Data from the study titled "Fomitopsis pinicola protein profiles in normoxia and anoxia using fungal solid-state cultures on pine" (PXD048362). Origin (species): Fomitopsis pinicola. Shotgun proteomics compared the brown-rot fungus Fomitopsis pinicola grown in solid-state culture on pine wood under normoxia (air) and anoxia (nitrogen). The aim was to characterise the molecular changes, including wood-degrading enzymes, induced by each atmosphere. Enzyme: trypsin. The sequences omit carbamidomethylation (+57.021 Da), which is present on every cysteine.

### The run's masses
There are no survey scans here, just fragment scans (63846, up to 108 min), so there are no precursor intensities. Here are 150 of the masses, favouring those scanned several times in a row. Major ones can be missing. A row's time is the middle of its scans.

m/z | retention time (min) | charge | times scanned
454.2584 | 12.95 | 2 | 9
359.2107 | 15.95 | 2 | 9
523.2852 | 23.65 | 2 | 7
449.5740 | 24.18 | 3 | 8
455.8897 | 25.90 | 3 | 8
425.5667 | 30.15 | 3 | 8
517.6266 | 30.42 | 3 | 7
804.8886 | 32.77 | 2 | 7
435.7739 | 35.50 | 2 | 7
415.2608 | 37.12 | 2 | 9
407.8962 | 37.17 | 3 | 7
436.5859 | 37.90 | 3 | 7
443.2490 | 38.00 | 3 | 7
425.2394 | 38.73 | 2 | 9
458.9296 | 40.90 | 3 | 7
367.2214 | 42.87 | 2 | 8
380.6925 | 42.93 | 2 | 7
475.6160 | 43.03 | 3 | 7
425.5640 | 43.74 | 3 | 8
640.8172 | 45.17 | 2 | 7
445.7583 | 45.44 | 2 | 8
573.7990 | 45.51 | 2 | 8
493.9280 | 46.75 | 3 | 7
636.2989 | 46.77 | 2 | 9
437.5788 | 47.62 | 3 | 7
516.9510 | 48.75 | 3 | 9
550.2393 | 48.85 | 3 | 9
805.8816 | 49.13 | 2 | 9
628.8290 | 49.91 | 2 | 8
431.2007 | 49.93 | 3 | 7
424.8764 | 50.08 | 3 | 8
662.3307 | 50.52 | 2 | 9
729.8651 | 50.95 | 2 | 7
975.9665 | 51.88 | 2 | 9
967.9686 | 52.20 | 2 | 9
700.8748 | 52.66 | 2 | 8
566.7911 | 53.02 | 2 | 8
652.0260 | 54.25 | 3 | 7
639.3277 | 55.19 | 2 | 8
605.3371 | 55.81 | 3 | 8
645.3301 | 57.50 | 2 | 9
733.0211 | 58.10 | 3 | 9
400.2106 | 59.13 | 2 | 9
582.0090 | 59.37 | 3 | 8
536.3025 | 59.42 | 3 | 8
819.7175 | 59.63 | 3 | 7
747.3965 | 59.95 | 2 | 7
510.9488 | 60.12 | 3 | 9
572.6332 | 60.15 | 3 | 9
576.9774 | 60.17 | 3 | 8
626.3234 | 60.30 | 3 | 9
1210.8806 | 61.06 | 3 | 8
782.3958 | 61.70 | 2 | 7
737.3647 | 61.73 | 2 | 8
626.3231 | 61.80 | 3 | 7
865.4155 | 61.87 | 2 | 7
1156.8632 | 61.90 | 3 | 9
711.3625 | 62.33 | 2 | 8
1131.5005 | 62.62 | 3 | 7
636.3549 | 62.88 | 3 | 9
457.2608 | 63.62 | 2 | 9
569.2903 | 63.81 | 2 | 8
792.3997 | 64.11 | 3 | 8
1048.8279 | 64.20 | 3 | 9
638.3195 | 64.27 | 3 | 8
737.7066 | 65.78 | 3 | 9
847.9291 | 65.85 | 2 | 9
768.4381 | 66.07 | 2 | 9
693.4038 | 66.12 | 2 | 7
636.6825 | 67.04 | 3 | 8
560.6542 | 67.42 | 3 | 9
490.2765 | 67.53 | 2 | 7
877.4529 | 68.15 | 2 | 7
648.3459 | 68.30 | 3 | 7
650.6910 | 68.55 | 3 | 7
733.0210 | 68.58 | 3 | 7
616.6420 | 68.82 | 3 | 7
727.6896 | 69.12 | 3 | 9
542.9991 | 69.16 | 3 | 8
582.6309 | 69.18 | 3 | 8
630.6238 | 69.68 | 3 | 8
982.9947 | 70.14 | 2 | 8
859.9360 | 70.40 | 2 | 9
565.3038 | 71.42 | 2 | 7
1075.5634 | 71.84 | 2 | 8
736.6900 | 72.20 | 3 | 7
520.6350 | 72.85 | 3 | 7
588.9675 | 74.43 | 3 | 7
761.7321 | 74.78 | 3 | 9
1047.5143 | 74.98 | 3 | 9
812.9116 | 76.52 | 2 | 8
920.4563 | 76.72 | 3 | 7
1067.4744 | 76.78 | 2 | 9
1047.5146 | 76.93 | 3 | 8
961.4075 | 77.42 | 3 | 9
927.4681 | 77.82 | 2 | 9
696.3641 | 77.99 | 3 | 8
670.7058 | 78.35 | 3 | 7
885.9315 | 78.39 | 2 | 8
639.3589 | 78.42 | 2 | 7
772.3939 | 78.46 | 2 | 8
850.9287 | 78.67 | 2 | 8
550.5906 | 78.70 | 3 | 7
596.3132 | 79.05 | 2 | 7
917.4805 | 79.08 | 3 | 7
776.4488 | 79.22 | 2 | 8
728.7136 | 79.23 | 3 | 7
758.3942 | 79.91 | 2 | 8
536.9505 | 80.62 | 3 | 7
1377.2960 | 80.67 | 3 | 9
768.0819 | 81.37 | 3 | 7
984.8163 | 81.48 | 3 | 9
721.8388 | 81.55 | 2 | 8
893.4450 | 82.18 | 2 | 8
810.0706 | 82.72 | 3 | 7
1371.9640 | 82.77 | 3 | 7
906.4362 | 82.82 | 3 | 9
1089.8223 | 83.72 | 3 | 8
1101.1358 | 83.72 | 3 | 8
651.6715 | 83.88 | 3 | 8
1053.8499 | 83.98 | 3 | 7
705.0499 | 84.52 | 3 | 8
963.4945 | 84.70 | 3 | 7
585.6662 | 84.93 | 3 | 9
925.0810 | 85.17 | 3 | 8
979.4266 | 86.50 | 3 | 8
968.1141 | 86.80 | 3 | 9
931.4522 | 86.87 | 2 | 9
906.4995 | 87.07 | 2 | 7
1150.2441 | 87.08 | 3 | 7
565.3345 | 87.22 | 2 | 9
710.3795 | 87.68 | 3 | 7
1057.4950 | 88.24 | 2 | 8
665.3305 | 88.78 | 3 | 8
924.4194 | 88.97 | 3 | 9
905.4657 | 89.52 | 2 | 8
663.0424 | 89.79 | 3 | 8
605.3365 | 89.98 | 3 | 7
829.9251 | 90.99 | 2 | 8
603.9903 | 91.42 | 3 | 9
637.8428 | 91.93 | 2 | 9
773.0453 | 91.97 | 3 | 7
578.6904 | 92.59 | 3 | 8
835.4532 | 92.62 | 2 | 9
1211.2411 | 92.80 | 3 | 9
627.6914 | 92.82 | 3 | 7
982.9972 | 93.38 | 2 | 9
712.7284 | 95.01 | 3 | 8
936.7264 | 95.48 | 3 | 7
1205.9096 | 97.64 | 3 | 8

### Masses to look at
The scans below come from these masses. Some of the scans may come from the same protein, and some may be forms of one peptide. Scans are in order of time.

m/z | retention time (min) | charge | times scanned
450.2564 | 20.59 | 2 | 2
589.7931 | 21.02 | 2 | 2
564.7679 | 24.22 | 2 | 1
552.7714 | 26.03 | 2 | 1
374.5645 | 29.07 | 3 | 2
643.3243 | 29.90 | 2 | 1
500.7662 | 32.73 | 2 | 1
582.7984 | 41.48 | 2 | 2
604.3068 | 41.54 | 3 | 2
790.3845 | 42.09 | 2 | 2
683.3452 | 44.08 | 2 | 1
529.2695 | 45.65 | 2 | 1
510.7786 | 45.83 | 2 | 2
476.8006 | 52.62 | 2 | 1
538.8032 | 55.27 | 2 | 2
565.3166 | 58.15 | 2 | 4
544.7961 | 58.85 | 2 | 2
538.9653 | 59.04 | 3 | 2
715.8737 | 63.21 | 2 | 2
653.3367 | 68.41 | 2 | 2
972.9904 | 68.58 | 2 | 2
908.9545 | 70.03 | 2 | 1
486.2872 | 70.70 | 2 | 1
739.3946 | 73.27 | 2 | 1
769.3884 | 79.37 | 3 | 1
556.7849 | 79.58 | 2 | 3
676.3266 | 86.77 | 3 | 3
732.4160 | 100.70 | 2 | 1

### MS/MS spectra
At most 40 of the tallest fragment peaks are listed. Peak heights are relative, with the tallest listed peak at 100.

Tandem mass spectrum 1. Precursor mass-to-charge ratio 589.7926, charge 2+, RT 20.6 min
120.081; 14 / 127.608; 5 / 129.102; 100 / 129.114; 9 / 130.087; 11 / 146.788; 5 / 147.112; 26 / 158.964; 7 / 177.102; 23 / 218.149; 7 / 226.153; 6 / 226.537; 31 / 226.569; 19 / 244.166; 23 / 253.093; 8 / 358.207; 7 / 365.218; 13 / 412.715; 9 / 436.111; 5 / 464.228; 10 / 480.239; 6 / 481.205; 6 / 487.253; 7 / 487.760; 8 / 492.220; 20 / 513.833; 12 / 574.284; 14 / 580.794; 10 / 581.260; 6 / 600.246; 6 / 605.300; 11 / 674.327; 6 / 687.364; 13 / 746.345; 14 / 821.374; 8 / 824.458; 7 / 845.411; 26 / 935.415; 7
Best candidate: no reliable match

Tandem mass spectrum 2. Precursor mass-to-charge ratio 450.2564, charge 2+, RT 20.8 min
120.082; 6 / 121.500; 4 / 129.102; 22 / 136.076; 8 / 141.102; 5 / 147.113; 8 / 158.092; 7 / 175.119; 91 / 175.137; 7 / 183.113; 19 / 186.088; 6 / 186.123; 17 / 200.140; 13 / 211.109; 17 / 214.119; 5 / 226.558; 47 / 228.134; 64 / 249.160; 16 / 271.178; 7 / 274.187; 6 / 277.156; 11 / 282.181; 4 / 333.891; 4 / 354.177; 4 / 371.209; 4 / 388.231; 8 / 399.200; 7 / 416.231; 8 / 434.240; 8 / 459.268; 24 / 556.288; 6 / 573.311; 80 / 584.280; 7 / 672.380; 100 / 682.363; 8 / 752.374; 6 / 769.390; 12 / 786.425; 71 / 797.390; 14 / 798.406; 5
Best candidate: INVNANVR (near certain)
Peaks accounted for: {"175.119": "y1 +R", "274.187": "y2 +V", "388.231": "y3 +N", "459.268": "y4 +A", "573.311": "y5 +N", "672.380": "y6 +V", "786.425": "y7 +N", "228.134": "b2 +IN", "158.092": "y1-NH3", "371.209": "y3-NH3", "556.288": "y5-NH3", "769.390": "y7-NH3", "211.109": "b2-NH3", "200.140": "a2", "186.088": "int. NA", "186.123": "int. NV-CO", "214.119": "int. NV", "399.200": "int. NVNA"}

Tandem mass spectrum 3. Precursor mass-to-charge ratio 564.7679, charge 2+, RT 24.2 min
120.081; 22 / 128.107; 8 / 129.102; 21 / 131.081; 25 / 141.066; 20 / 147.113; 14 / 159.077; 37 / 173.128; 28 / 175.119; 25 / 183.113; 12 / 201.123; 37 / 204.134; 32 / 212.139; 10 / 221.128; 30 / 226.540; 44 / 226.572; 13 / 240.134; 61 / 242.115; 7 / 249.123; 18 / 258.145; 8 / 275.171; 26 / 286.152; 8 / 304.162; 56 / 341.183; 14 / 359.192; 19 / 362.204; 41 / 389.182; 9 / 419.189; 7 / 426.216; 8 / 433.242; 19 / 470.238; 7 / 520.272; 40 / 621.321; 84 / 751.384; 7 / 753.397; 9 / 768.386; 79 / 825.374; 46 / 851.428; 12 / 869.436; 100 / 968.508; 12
Best candidate: not identified

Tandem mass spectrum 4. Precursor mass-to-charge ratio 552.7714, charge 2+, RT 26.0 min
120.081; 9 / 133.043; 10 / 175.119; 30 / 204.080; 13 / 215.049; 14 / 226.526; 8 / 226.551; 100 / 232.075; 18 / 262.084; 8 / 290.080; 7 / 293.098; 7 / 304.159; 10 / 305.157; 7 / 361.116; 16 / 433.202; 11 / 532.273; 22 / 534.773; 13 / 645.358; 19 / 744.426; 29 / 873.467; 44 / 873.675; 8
Best candidate: ACEVIVEER (near certain)
Peaks accounted for: {"175.119": "y1 +R", "304.159": "y2 +E", "433.202": "y3 +E", "532.273": "y4 +V", "645.358": "y5 +I", "744.426": "y6 +V", "873.467": "y7 +E", "232.075": "b2 +AC", "361.116": "b3 +E", "204.080": "a2", "262.084": "int. CE-CO", "290.080": "int. CE", "133.043": "C(cam) immonium"}

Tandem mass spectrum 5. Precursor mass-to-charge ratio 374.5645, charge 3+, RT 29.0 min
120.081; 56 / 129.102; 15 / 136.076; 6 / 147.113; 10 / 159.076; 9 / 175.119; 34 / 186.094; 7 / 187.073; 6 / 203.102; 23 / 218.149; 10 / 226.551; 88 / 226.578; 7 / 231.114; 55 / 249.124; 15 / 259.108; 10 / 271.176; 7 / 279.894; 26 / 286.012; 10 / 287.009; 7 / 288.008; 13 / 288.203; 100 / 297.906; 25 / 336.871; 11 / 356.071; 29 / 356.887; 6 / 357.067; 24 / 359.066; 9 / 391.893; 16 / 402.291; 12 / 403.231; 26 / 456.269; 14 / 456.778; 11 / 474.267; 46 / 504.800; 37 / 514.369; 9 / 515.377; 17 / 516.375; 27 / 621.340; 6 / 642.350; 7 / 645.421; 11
Best candidate: IPLRPEQLR (near certain)
Peaks accounted for: {"175.119": "y1 +R", "288.203": "y2 +L", "642.350": "y5 +PEQ", "456.269": "y7++ +LR", "504.800": "y8++ +P", "336.871": "y8+++", "271.176": "y2-NH3"}

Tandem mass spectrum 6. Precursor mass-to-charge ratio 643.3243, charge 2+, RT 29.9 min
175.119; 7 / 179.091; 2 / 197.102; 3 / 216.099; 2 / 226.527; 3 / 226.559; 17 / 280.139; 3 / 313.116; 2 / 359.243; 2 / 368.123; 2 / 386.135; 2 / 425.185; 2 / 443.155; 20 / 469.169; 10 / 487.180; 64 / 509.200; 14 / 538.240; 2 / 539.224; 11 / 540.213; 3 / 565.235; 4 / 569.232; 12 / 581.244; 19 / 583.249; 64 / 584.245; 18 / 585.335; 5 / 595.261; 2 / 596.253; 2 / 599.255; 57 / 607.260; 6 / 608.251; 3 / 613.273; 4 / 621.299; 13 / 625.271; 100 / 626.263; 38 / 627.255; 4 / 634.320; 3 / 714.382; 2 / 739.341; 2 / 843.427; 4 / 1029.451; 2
Best candidate: QSNIEEPEAIR (very likely)
Peaks accounted for: {"175.119": "y1 +R", "359.243": "y3 +AI", "585.335": "y5 +PE", "714.382": "y6 +E", "843.427": "y7 +E", "216.099": "b2 +QS", "313.116": "b3-NH3", "634.320": "parent-H2O++"}

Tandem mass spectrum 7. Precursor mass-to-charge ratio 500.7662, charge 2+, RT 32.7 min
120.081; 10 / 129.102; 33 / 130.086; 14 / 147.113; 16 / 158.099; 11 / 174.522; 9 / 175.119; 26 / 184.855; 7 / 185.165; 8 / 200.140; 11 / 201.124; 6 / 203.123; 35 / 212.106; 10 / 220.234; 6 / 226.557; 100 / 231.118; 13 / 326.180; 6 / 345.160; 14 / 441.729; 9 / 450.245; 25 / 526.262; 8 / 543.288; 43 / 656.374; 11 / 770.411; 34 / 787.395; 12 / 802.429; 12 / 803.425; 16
Best candidate: MVNLPAAER (near certain)
Peaks accounted for: {"175.119": "y1 +R", "543.288": "y5", "656.374": "y6 +L", "770.411": "y7 +N", "231.118": "b2 +MV", "345.160": "b3 +N", "526.262": "y5-NH3", "203.123": "a2"}

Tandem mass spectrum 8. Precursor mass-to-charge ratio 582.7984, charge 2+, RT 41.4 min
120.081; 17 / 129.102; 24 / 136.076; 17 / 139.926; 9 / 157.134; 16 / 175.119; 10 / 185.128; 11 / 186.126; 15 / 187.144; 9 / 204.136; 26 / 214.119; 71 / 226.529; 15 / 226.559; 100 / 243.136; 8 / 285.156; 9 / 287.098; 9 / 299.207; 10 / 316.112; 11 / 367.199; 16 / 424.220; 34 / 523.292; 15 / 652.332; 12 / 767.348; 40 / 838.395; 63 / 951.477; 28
Best candidate: GGVLADEVGYGK (near certain)
Peaks accounted for: {"204.136": "y2 +GK", "367.199": "y3 +Y", "424.220": "y4 +G", "523.292": "y5 +V", "652.332": "y6 +E", "767.348": "y7 +D", "838.395": "y8 +A", "951.477": "y9 +L", "214.119": "b3 +GGV", "129.102": "y1-H2O", "186.126": "a3", "157.134": "int. LA-CO", "185.128": "int. LA", "316.112": "int. ADE", "136.076": "Y immonium"}

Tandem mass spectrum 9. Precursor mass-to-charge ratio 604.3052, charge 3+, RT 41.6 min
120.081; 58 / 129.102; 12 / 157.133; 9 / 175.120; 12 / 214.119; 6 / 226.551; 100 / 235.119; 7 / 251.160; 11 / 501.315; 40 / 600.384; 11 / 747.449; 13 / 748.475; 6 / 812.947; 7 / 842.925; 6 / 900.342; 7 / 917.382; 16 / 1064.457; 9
Best candidate: KLDDDESNFFVPTKR (very likely)
Peaks accounted for: {"175.120": "y1 +R", "501.315": "y4 +PTK", "251.160": "y4++", "600.384": "y5 +V", "747.449": "y6 +F", "917.382": "b8", "1064.457": "b9 +F", "900.342": "b8-NH3", "120.081": "F immonium"}

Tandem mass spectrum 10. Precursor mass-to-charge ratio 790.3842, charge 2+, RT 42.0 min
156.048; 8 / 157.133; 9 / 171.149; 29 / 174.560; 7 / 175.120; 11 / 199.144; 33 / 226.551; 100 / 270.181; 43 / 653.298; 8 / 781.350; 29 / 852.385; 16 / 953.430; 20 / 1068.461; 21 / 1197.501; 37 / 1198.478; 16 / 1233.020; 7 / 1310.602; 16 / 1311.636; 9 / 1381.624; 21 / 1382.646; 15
Best candidate: VVAIEDTAGAGEYER (near certain)
Peaks accounted for: {"175.120": "y1 +R", "653.298": "y5", "781.350": "y7 +GA", "852.385": "y8 +A", "953.430": "y9 +T", "1068.461": "y10 +D", "1197.501": "y11 +E", "1310.602": "y12 +I", "1381.624": "y13 +A", "199.144": "b2 +VV", "270.181": "b3 +A", "171.149": "a2"}

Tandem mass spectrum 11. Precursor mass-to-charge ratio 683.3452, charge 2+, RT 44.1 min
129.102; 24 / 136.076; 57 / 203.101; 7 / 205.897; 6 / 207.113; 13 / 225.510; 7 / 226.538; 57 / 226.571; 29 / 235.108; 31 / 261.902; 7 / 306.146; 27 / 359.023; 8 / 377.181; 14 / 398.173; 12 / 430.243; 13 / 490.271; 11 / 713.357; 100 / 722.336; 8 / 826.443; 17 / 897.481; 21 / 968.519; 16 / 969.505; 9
Best candidate: YAYAAIPAEGSPR (toss-up); alternatively YAYAAIPADGTPR (toss-up)
Different peptides fit this precursor.
Peaks accounted for, assuming the first: {"713.357": "y7", "826.443": "y8 +I", "897.481": "y9 +A", "968.519": "y10 +A", "235.108": "b2 +YA", "398.173": "b3 +Y", "207.113": "a2", "306.146": "int. AYA", "377.181": "int. AYAA", "136.076": "Y immonium"}

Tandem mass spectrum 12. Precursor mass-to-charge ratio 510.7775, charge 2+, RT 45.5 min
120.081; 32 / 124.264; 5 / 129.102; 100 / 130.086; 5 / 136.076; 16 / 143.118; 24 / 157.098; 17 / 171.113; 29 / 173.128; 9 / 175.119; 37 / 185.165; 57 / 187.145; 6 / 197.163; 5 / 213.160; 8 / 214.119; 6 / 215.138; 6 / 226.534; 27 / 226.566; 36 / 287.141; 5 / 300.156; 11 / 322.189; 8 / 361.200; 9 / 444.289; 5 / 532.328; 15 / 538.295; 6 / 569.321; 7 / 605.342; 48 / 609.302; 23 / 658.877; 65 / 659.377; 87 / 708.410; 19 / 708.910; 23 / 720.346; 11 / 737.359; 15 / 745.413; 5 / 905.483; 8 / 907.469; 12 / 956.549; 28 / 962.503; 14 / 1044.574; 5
Best candidate: LGLQGTEFR (near certain)
Peaks accounted for: {"175.119": "y1 +R", "322.189": "y2 +F", "609.302": "y5 +GTE", "737.359": "y6 +Q", "907.469": "y8 +GL", "171.113": "b2 +LG", "143.118": "a2", "120.081": "F immonium"}
Further peaks fit a co-eluting peptide: GVGLELGGKDPAYVR (3+), giving b2 157.098, b3 214.119, y5 605.342, y8 905.483, y9 962.503

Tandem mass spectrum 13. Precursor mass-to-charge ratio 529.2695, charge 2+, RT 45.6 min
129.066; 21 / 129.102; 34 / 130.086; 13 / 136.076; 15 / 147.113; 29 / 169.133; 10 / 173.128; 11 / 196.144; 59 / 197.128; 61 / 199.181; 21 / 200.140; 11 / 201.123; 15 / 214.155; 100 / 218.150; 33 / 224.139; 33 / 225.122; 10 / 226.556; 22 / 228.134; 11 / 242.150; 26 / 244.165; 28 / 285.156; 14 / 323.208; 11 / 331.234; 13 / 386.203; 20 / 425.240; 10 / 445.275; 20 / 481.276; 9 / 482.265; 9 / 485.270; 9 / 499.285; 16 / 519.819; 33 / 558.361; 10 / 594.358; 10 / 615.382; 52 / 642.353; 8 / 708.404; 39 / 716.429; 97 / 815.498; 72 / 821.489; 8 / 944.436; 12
Best candidate: IGYSADYLR (toss-up)
Peaks accounted for: {"944.436": "y8", "136.076": "Y immonium"}
Further peaks fit a co-eluting peptide: QIVTGLNIAK (2+), giving y1 147.113, y2 218.150, b2 242.150, y3 331.234, y4 445.275, b5 499.285, y5 558.361, y6 615.382, y7 716.429, y8 815.498

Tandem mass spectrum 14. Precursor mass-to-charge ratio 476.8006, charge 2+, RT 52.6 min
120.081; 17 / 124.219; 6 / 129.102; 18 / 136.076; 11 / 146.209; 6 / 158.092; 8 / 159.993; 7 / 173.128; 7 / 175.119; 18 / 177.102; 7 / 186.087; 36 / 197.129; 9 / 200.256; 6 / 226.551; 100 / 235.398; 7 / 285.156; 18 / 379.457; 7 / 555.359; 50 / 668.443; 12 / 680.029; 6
Best candidate: ANVLPVLAR (near certain)
Peaks accounted for: {"175.119": "y1 +R", "555.359": "y5", "668.443": "y6 +L", "186.087": "b2 +AN", "285.156": "b3 +V", "158.092": "a2"}

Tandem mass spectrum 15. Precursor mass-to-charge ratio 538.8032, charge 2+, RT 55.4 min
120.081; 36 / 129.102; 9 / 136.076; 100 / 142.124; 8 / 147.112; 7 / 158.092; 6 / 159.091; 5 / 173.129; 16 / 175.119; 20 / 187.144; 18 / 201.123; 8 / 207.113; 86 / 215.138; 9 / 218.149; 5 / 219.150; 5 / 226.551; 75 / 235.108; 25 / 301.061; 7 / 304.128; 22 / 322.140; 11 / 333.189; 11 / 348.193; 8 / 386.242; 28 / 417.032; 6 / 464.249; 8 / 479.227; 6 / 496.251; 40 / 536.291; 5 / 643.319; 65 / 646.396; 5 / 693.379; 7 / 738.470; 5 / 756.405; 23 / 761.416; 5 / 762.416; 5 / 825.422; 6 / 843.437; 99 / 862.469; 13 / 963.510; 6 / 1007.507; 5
Best candidate: LTTDFLPAAK (near certain)
Peaks accounted for: {"147.112": "y1 +K", "218.149": "y2 +A", "386.242": "y4 +PA", "646.396": "y6 +FL", "761.416": "y7 +D", "862.469": "y8 +T", "963.510": "y9 +T", "215.138": "b2 +LT", "129.102": "y1-H2O", "201.123": "y2-NH3", "187.144": "a2", "120.081": "F immonium"}
Further peaks fit a co-eluting peptide: AYSLFYASR (2+), giving y1 175.119, b2 235.108, b3 322.140, y3 333.189, y4 496.251, y5 643.319, y6 756.405, y7 843.437

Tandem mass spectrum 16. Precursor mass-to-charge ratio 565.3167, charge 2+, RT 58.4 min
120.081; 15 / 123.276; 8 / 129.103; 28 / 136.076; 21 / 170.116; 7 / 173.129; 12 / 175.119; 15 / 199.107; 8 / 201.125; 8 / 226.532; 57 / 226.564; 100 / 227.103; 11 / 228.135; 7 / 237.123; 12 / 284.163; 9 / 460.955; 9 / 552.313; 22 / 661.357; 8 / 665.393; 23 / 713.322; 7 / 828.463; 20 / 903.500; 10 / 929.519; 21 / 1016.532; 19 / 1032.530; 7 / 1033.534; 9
Best candidate: LSTYLITYR (near certain)
Peaks accounted for: {"175.119": "y1 +R", "552.313": "y4 +ITY", "665.393": "y5 +L", "828.463": "y6 +Y", "929.519": "y7 +T", "1016.532": "y8 +S", "201.125": "b2 +LS", "284.163": "b3-H2O", "173.129": "a2", "136.076": "Y immonium"}

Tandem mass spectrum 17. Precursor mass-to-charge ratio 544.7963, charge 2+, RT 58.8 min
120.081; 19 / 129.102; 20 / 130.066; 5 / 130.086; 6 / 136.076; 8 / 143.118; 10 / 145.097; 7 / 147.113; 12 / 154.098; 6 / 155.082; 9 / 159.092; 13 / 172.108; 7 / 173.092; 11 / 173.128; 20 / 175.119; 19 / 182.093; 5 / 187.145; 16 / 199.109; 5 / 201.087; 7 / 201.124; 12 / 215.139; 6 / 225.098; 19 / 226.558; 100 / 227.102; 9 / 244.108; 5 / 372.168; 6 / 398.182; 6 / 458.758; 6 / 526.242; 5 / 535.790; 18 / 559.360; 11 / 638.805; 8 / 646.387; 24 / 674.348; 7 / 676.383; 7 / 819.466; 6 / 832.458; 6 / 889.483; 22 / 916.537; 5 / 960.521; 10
Best candidate: QAGWSSILAR (near certain)
Peaks accounted for: {"175.119": "y1 +R", "559.360": "y5", "646.387": "y6 +S", "832.458": "y7 +W", "889.483": "y8 +G", "960.521": "y9 +A", "182.093": "b2-H2O", "172.108": "a2", "535.790": "parent-H2O++", "159.092": "W immonium"}

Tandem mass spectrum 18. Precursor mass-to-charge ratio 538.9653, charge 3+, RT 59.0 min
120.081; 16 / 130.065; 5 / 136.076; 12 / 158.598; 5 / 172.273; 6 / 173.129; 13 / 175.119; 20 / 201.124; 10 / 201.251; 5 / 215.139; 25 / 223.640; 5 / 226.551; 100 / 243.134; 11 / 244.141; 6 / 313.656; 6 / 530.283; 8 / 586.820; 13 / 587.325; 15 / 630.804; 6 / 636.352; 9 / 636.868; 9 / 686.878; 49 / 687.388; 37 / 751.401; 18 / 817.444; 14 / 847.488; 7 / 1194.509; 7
Best candidate: LETVLESLRGQVDR (very likely)
Peaks accounted for: {"175.119": "y1 +R", "530.283": "y9++", "586.820": "y10++ +L", "636.352": "y11++ +V", "686.878": "y12++ +T", "751.401": "y13++ +E", "243.134": "b2 +LE", "215.139": "a2", "587.325": "y10++ M+1"}

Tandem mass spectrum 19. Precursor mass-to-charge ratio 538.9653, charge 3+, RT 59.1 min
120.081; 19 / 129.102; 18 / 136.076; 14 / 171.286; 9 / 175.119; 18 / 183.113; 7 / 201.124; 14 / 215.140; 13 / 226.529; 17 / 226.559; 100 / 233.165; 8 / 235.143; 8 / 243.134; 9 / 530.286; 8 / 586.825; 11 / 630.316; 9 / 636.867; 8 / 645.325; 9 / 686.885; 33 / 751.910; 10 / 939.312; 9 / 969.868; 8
The same precursor as scan 18 and at about the same time. Recurring here: scan 18's b2, y1, y9++, y10++ and y12++.
Best candidate: LETVLESLRGQVDR (very likely)
Peaks accounted for: {"175.119": "y1 +R", "530.286": "y9++", "586.825": "y10++ +L", "686.885": "y12++ +TV", "243.134": "b2 +LE", "215.140": "a2"}

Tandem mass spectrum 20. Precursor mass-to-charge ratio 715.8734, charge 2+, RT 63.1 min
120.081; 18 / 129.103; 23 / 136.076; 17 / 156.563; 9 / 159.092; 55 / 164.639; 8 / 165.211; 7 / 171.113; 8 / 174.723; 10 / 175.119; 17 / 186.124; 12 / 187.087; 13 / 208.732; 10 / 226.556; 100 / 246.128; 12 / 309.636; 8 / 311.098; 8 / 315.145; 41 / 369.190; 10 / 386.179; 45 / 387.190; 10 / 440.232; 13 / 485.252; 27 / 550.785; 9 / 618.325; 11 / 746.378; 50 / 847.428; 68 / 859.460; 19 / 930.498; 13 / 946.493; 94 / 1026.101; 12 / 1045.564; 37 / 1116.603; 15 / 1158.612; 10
Best candidate: GAWAVVTGASEGIGR (near certain)
Peaks accounted for: {"175.119": "y1 +R", "618.325": "y6", "746.378": "y8 +GA", "847.428": "y9 +T", "946.493": "y10 +V", "1045.564": "y11 +V", "1116.603": "y12 +A", "315.145": "b3 +GAW", "386.179": "b4 +A", "485.252": "b5 +V", "171.113": "int. AV", "387.190": "int. SEGI", "159.092": "W immonium"}

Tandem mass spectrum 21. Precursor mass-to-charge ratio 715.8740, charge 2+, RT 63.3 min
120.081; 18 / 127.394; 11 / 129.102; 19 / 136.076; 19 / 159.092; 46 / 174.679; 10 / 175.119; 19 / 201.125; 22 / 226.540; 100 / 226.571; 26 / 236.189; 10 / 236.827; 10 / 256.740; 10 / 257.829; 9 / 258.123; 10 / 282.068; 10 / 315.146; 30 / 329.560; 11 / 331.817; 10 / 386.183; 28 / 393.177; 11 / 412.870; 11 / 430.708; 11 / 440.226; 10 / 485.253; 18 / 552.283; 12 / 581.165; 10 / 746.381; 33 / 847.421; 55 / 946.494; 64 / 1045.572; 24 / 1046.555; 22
The same precursor as scan 20 and at about the same time. Recurring here: that scan's b3, b4, b5, y1, y8, y9, y10 and y11.
Best candidate: GAWAVVTGASEGIGR (very likely)
Peaks accounted for: {"175.119": "y1 +R", "746.381": "y8", "847.421": "y9 +T", "946.494": "y10 +V", "1045.572": "y11 +V", "315.146": "b3 +GAW", "386.183": "b4 +A", "485.253": "b5 +V", "201.125": "int. VT", "258.123": "int. AW", "159.092": "W immonium"}

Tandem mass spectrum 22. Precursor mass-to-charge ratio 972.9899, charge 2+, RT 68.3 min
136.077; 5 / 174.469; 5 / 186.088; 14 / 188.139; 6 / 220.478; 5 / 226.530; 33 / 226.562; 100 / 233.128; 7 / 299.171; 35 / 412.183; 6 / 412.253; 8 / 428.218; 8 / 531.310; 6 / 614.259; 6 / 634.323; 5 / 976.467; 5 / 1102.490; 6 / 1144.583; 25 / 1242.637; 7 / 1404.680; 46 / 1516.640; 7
Best candidate: LGQLEPYPNEAAMVEGVK (very likely)
Peaks accounted for: {"531.310": "y5", "1144.583": "y11", "1404.680": "y13 +PY", "299.171": "b3 +LGQ", "412.253": "b4 +L", "412.183": "int. PNEA", "614.259": "int. PNEAAM", "136.077": "Y immonium"}

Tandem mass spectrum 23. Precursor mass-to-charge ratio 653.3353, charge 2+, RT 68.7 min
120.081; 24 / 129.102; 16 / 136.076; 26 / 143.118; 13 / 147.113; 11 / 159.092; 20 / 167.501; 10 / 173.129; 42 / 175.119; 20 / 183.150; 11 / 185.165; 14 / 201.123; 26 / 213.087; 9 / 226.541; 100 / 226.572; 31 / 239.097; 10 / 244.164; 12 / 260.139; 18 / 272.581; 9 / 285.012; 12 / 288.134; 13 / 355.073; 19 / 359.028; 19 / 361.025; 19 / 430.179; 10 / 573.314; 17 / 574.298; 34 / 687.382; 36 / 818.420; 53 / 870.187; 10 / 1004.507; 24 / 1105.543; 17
Best candidate: SLTWMIAQEAR (near certain)
Peaks accounted for: {"175.119": "y1 +R", "574.298": "y5", "687.382": "y6 +I", "818.420": "y7 +M", "1004.507": "y8 +W", "1105.543": "y9 +T", "201.123": "b2 +SL", "173.129": "a2", "159.092": "W immonium"}

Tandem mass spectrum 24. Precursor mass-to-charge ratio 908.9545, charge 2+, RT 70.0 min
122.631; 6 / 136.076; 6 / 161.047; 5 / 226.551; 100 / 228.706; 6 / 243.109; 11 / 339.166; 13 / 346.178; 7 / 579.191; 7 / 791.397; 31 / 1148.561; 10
Best candidate: QNIAEIDEIPSTVEMK (toss-up)
Peaks accounted for: {"791.397": "y7", "1148.561": "y10 +DEI", "243.109": "b2 +QN", "339.166": "b3-NH3"}

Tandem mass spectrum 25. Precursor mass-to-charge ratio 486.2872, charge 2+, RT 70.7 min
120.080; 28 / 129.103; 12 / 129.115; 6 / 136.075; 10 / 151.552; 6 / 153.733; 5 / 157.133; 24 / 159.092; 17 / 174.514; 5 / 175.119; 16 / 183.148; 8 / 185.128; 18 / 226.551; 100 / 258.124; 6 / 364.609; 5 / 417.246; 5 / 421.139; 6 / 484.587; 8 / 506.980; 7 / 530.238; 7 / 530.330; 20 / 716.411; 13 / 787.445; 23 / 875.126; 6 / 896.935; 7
Best candidate: ALAWLIER (near certain)
Peaks accounted for: {"175.119": "y1 +R", "417.246": "y3 +IE", "530.330": "y4 +L", "716.411": "y5 +W", "787.445": "y6 +A", "185.128": "b2 +AL", "157.133": "a2", "129.115": "R immonium", "159.092": "W immonium"}

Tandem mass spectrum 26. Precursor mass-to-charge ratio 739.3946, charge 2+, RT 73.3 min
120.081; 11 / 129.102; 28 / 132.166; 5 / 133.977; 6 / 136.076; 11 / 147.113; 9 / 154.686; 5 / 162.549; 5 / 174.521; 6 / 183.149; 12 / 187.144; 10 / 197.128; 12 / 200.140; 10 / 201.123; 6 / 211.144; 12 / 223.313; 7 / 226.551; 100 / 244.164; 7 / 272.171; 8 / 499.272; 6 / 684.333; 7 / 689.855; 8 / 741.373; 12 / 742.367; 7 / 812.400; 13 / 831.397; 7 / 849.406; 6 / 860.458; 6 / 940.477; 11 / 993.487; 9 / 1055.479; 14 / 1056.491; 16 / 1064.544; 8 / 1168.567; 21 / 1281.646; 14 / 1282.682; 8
Best candidate: VPLLDQAGPEWPR (near certain)
Peaks accounted for: {"272.171": "y2 +PR", "684.333": "y5 +PEW", "741.373": "y6 +G", "812.400": "y7 +A", "940.477": "y8 +Q", "1055.479": "y9 +D", "1168.567": "y10 +L", "1281.646": "y11 +L", "689.855": "y12++ +P", "197.128": "b2 +VP", "1056.491": "y9 M+1"}

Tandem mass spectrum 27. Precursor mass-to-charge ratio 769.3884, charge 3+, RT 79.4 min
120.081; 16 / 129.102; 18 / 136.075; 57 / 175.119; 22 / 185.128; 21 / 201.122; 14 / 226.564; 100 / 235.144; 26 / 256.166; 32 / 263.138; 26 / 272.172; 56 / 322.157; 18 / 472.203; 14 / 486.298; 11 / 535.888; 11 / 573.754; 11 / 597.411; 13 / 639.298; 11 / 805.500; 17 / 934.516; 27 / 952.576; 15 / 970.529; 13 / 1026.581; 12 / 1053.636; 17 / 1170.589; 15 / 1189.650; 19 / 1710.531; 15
Best candidate: VYAAGSEDMDTLTFHAPVLLR (very likely)
Peaks accounted for: {"175.119": "y1 +R", "597.411": "y5", "805.500": "y7 +HA", "952.576": "y8 +F", "1053.636": "y9 +T", "263.138": "b2 +VY", "235.144": "a2", "120.081": "F immonium", "136.075": "Y immonium"}

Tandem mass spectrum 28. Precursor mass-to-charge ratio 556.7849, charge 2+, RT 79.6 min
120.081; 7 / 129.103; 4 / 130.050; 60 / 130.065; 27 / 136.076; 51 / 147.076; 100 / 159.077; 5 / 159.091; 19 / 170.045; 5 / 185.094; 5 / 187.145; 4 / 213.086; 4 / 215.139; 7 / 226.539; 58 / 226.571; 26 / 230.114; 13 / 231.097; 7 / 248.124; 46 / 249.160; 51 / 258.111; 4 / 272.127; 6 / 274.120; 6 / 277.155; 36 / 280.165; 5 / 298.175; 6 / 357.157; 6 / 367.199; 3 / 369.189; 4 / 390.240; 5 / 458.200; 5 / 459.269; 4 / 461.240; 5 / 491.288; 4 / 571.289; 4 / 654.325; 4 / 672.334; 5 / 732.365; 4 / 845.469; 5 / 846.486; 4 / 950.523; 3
Best candidate: LYLTTTWSQ (very likely)
Peaks accounted for: {"147.076": "y1 +Q", "277.155": "b2 +LY", "390.240": "b3 +L", "491.288": "b4 +T", "130.050": "y1-NH3", "249.160": "a2", "187.145": "int. LT-CO", "215.139": "int. LT", "274.120": "int. WS", "136.076": "Y immonium", "159.091": "W immonium"}

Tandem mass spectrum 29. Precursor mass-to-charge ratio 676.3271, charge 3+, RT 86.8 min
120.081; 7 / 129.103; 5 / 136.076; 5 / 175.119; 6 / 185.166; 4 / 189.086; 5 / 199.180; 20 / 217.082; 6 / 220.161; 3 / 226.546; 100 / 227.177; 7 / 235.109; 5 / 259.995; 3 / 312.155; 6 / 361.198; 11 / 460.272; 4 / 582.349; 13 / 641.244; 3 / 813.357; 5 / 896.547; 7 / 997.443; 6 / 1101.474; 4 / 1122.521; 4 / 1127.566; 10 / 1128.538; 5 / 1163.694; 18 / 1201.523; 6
Best candidate: DTLLFVHGFPSSSYDWR (very likely)
Peaks accounted for: {"175.119": "y1 +R", "361.198": "y2 +W", "813.357": "y6", "997.443": "y8 +PS", "1201.523": "y10 +GF", "217.082": "b2 +DT", "312.155": "b3-H2O", "189.086": "a2", "120.081": "F immonium", "136.076": "Y immonium"}

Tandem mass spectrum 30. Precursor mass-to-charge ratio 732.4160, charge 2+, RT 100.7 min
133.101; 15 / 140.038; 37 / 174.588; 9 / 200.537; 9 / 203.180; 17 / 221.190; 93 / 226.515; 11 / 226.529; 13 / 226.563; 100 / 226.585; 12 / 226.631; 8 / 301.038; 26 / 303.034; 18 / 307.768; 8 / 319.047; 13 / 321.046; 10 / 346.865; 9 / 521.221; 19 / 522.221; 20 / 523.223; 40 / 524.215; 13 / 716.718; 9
Best candidate: unidentified

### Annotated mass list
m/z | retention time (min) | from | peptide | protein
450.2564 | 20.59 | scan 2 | INVNANVR | Very-long-chain 3-oxoacyl-CoA reductase (S8F3G4)
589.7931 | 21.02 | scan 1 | unlabelled | -
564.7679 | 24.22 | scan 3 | unlabelled | -
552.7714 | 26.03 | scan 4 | ACEVIVEER | Helicase C-terminal domain-containing protein (S8EI76)
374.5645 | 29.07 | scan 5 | IPLRPEQLR | Helicase C-terminal domain-containing protein (S8EI76)
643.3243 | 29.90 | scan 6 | QSNIEEPEAIR | Helicase C-terminal domain-containing protein (S8EI76)
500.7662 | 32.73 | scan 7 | MVNLPAAER | Helicase C-terminal domain-containing protein (S8EI76)
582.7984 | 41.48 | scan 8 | GGVLADEVGYGK | Helicase C-terminal domain-containing protein (S8EI76)
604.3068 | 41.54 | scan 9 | KLDDDESNFFVPTKR | Helicase C-terminal domain-containing protein (S8EI76)
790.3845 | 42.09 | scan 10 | VVAIEDTAGAGEYER | Helicase C-terminal domain-containing protein (S8EI76)
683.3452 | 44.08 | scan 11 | YAYAAIPAEGSPR (only a guess) | -
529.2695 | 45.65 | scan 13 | IGYSADYLR (uncertain) | Helicase C-terminal domain-containing protein (S8EI76), if the peptide is right
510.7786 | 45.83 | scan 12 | LGLQGTEFR | Helicase C-terminal domain-containing protein (S8EI76)
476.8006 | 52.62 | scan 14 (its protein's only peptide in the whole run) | ANVLPVLAR | Septin-type G domain-containing protein (A0A165TNU1) (rests on one peptide)
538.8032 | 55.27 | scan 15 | LTTDFLPAAK | Helicase C-terminal domain-containing protein (S8EI76)
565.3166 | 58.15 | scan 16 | LSTYLITYR | 60S ribosomal protein L21 (A0A165L4Q2)
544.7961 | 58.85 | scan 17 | QAGWSSILAR | Saccharopine dehydrogenase [NAD(+), L-lysine-forming] (S8G1M1)
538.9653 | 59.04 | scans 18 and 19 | LETVLESLRGQVDR | Helicase C-terminal domain-containing protein (S8EI76)
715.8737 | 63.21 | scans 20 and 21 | GAWAVVTGASEGIGR | Very-long-chain 3-oxoacyl-CoA reductase (S8F3G4)
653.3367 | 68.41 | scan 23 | SLTWMIAQEAR | Helicase C-terminal domain-containing protein (S8EI76)
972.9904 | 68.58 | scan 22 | LGQLEPYPNEAAMVEGVK | Saccharopine dehydrogenase [NAD(+), L-lysine-forming] (S8G1M1)
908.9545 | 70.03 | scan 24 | QNIAEIDEIPSTVEMK (uncertain) | Helicase C-terminal domain-containing protein (S8EI76), if the peptide is right
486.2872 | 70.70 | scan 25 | ALAWLIER | Helicase C-terminal domain-containing protein (S8EI76)
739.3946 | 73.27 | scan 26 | VPLLDQAGPEWPR | Helicase C-terminal domain-containing protein (S8EI76)
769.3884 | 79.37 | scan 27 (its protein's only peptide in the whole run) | VYAAGSEDMDTLTFHAPVLLR | Flap endonuclease 1 (S8ELW2) (rests on one peptide)
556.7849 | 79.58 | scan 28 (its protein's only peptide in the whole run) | LYLTTTWSQ | Probable beta-glucosidase G (S8EZD8) (rests on one peptide)
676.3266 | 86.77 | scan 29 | DTLLFVHGFPSSSYDWR | AB hydrolase-1 domain-containing protein (S8F1X6)
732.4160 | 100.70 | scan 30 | unlabelled | -

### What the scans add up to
- Scans 2, 20 and 21: 2 peptides of Very-long-chain 3-oxoacyl-CoA reductase (FOMPIDRAFT_158220, S8F3G4, Fomitopsis schrenkii). These scans cover residues 53-67 and 168-175 of its 335 residues.
- Scans 4, 5, 6, 7, 8, 9, 10, 12, 15, 18, 19, 23, 25 and 26: 13 peptides of Helicase C-terminal domain-containing protein (FOMPIDRAFT_1142996, S8EI76, Fomitopsis schrenkii). These scans cover residues 797-805, 905-915, 967-979, 996-1003, 1045-1059, 1114-1123, 1148-1167, 1201-1212, 1332-1345, 1363-1377, 1764-1772 and 1837-1845 of its 2211 residues. Scans 13 and 24 may belong here too.
- Scans 17 and 22: 2 peptides of Saccharopine dehydrogenase [NAD(+), L-lysine-forming] (FOMPIDRAFT_1021910, S8G1M1, Fomitopsis schrenkii). These scans cover residues 100-109 and 159-176 of its 369 residues.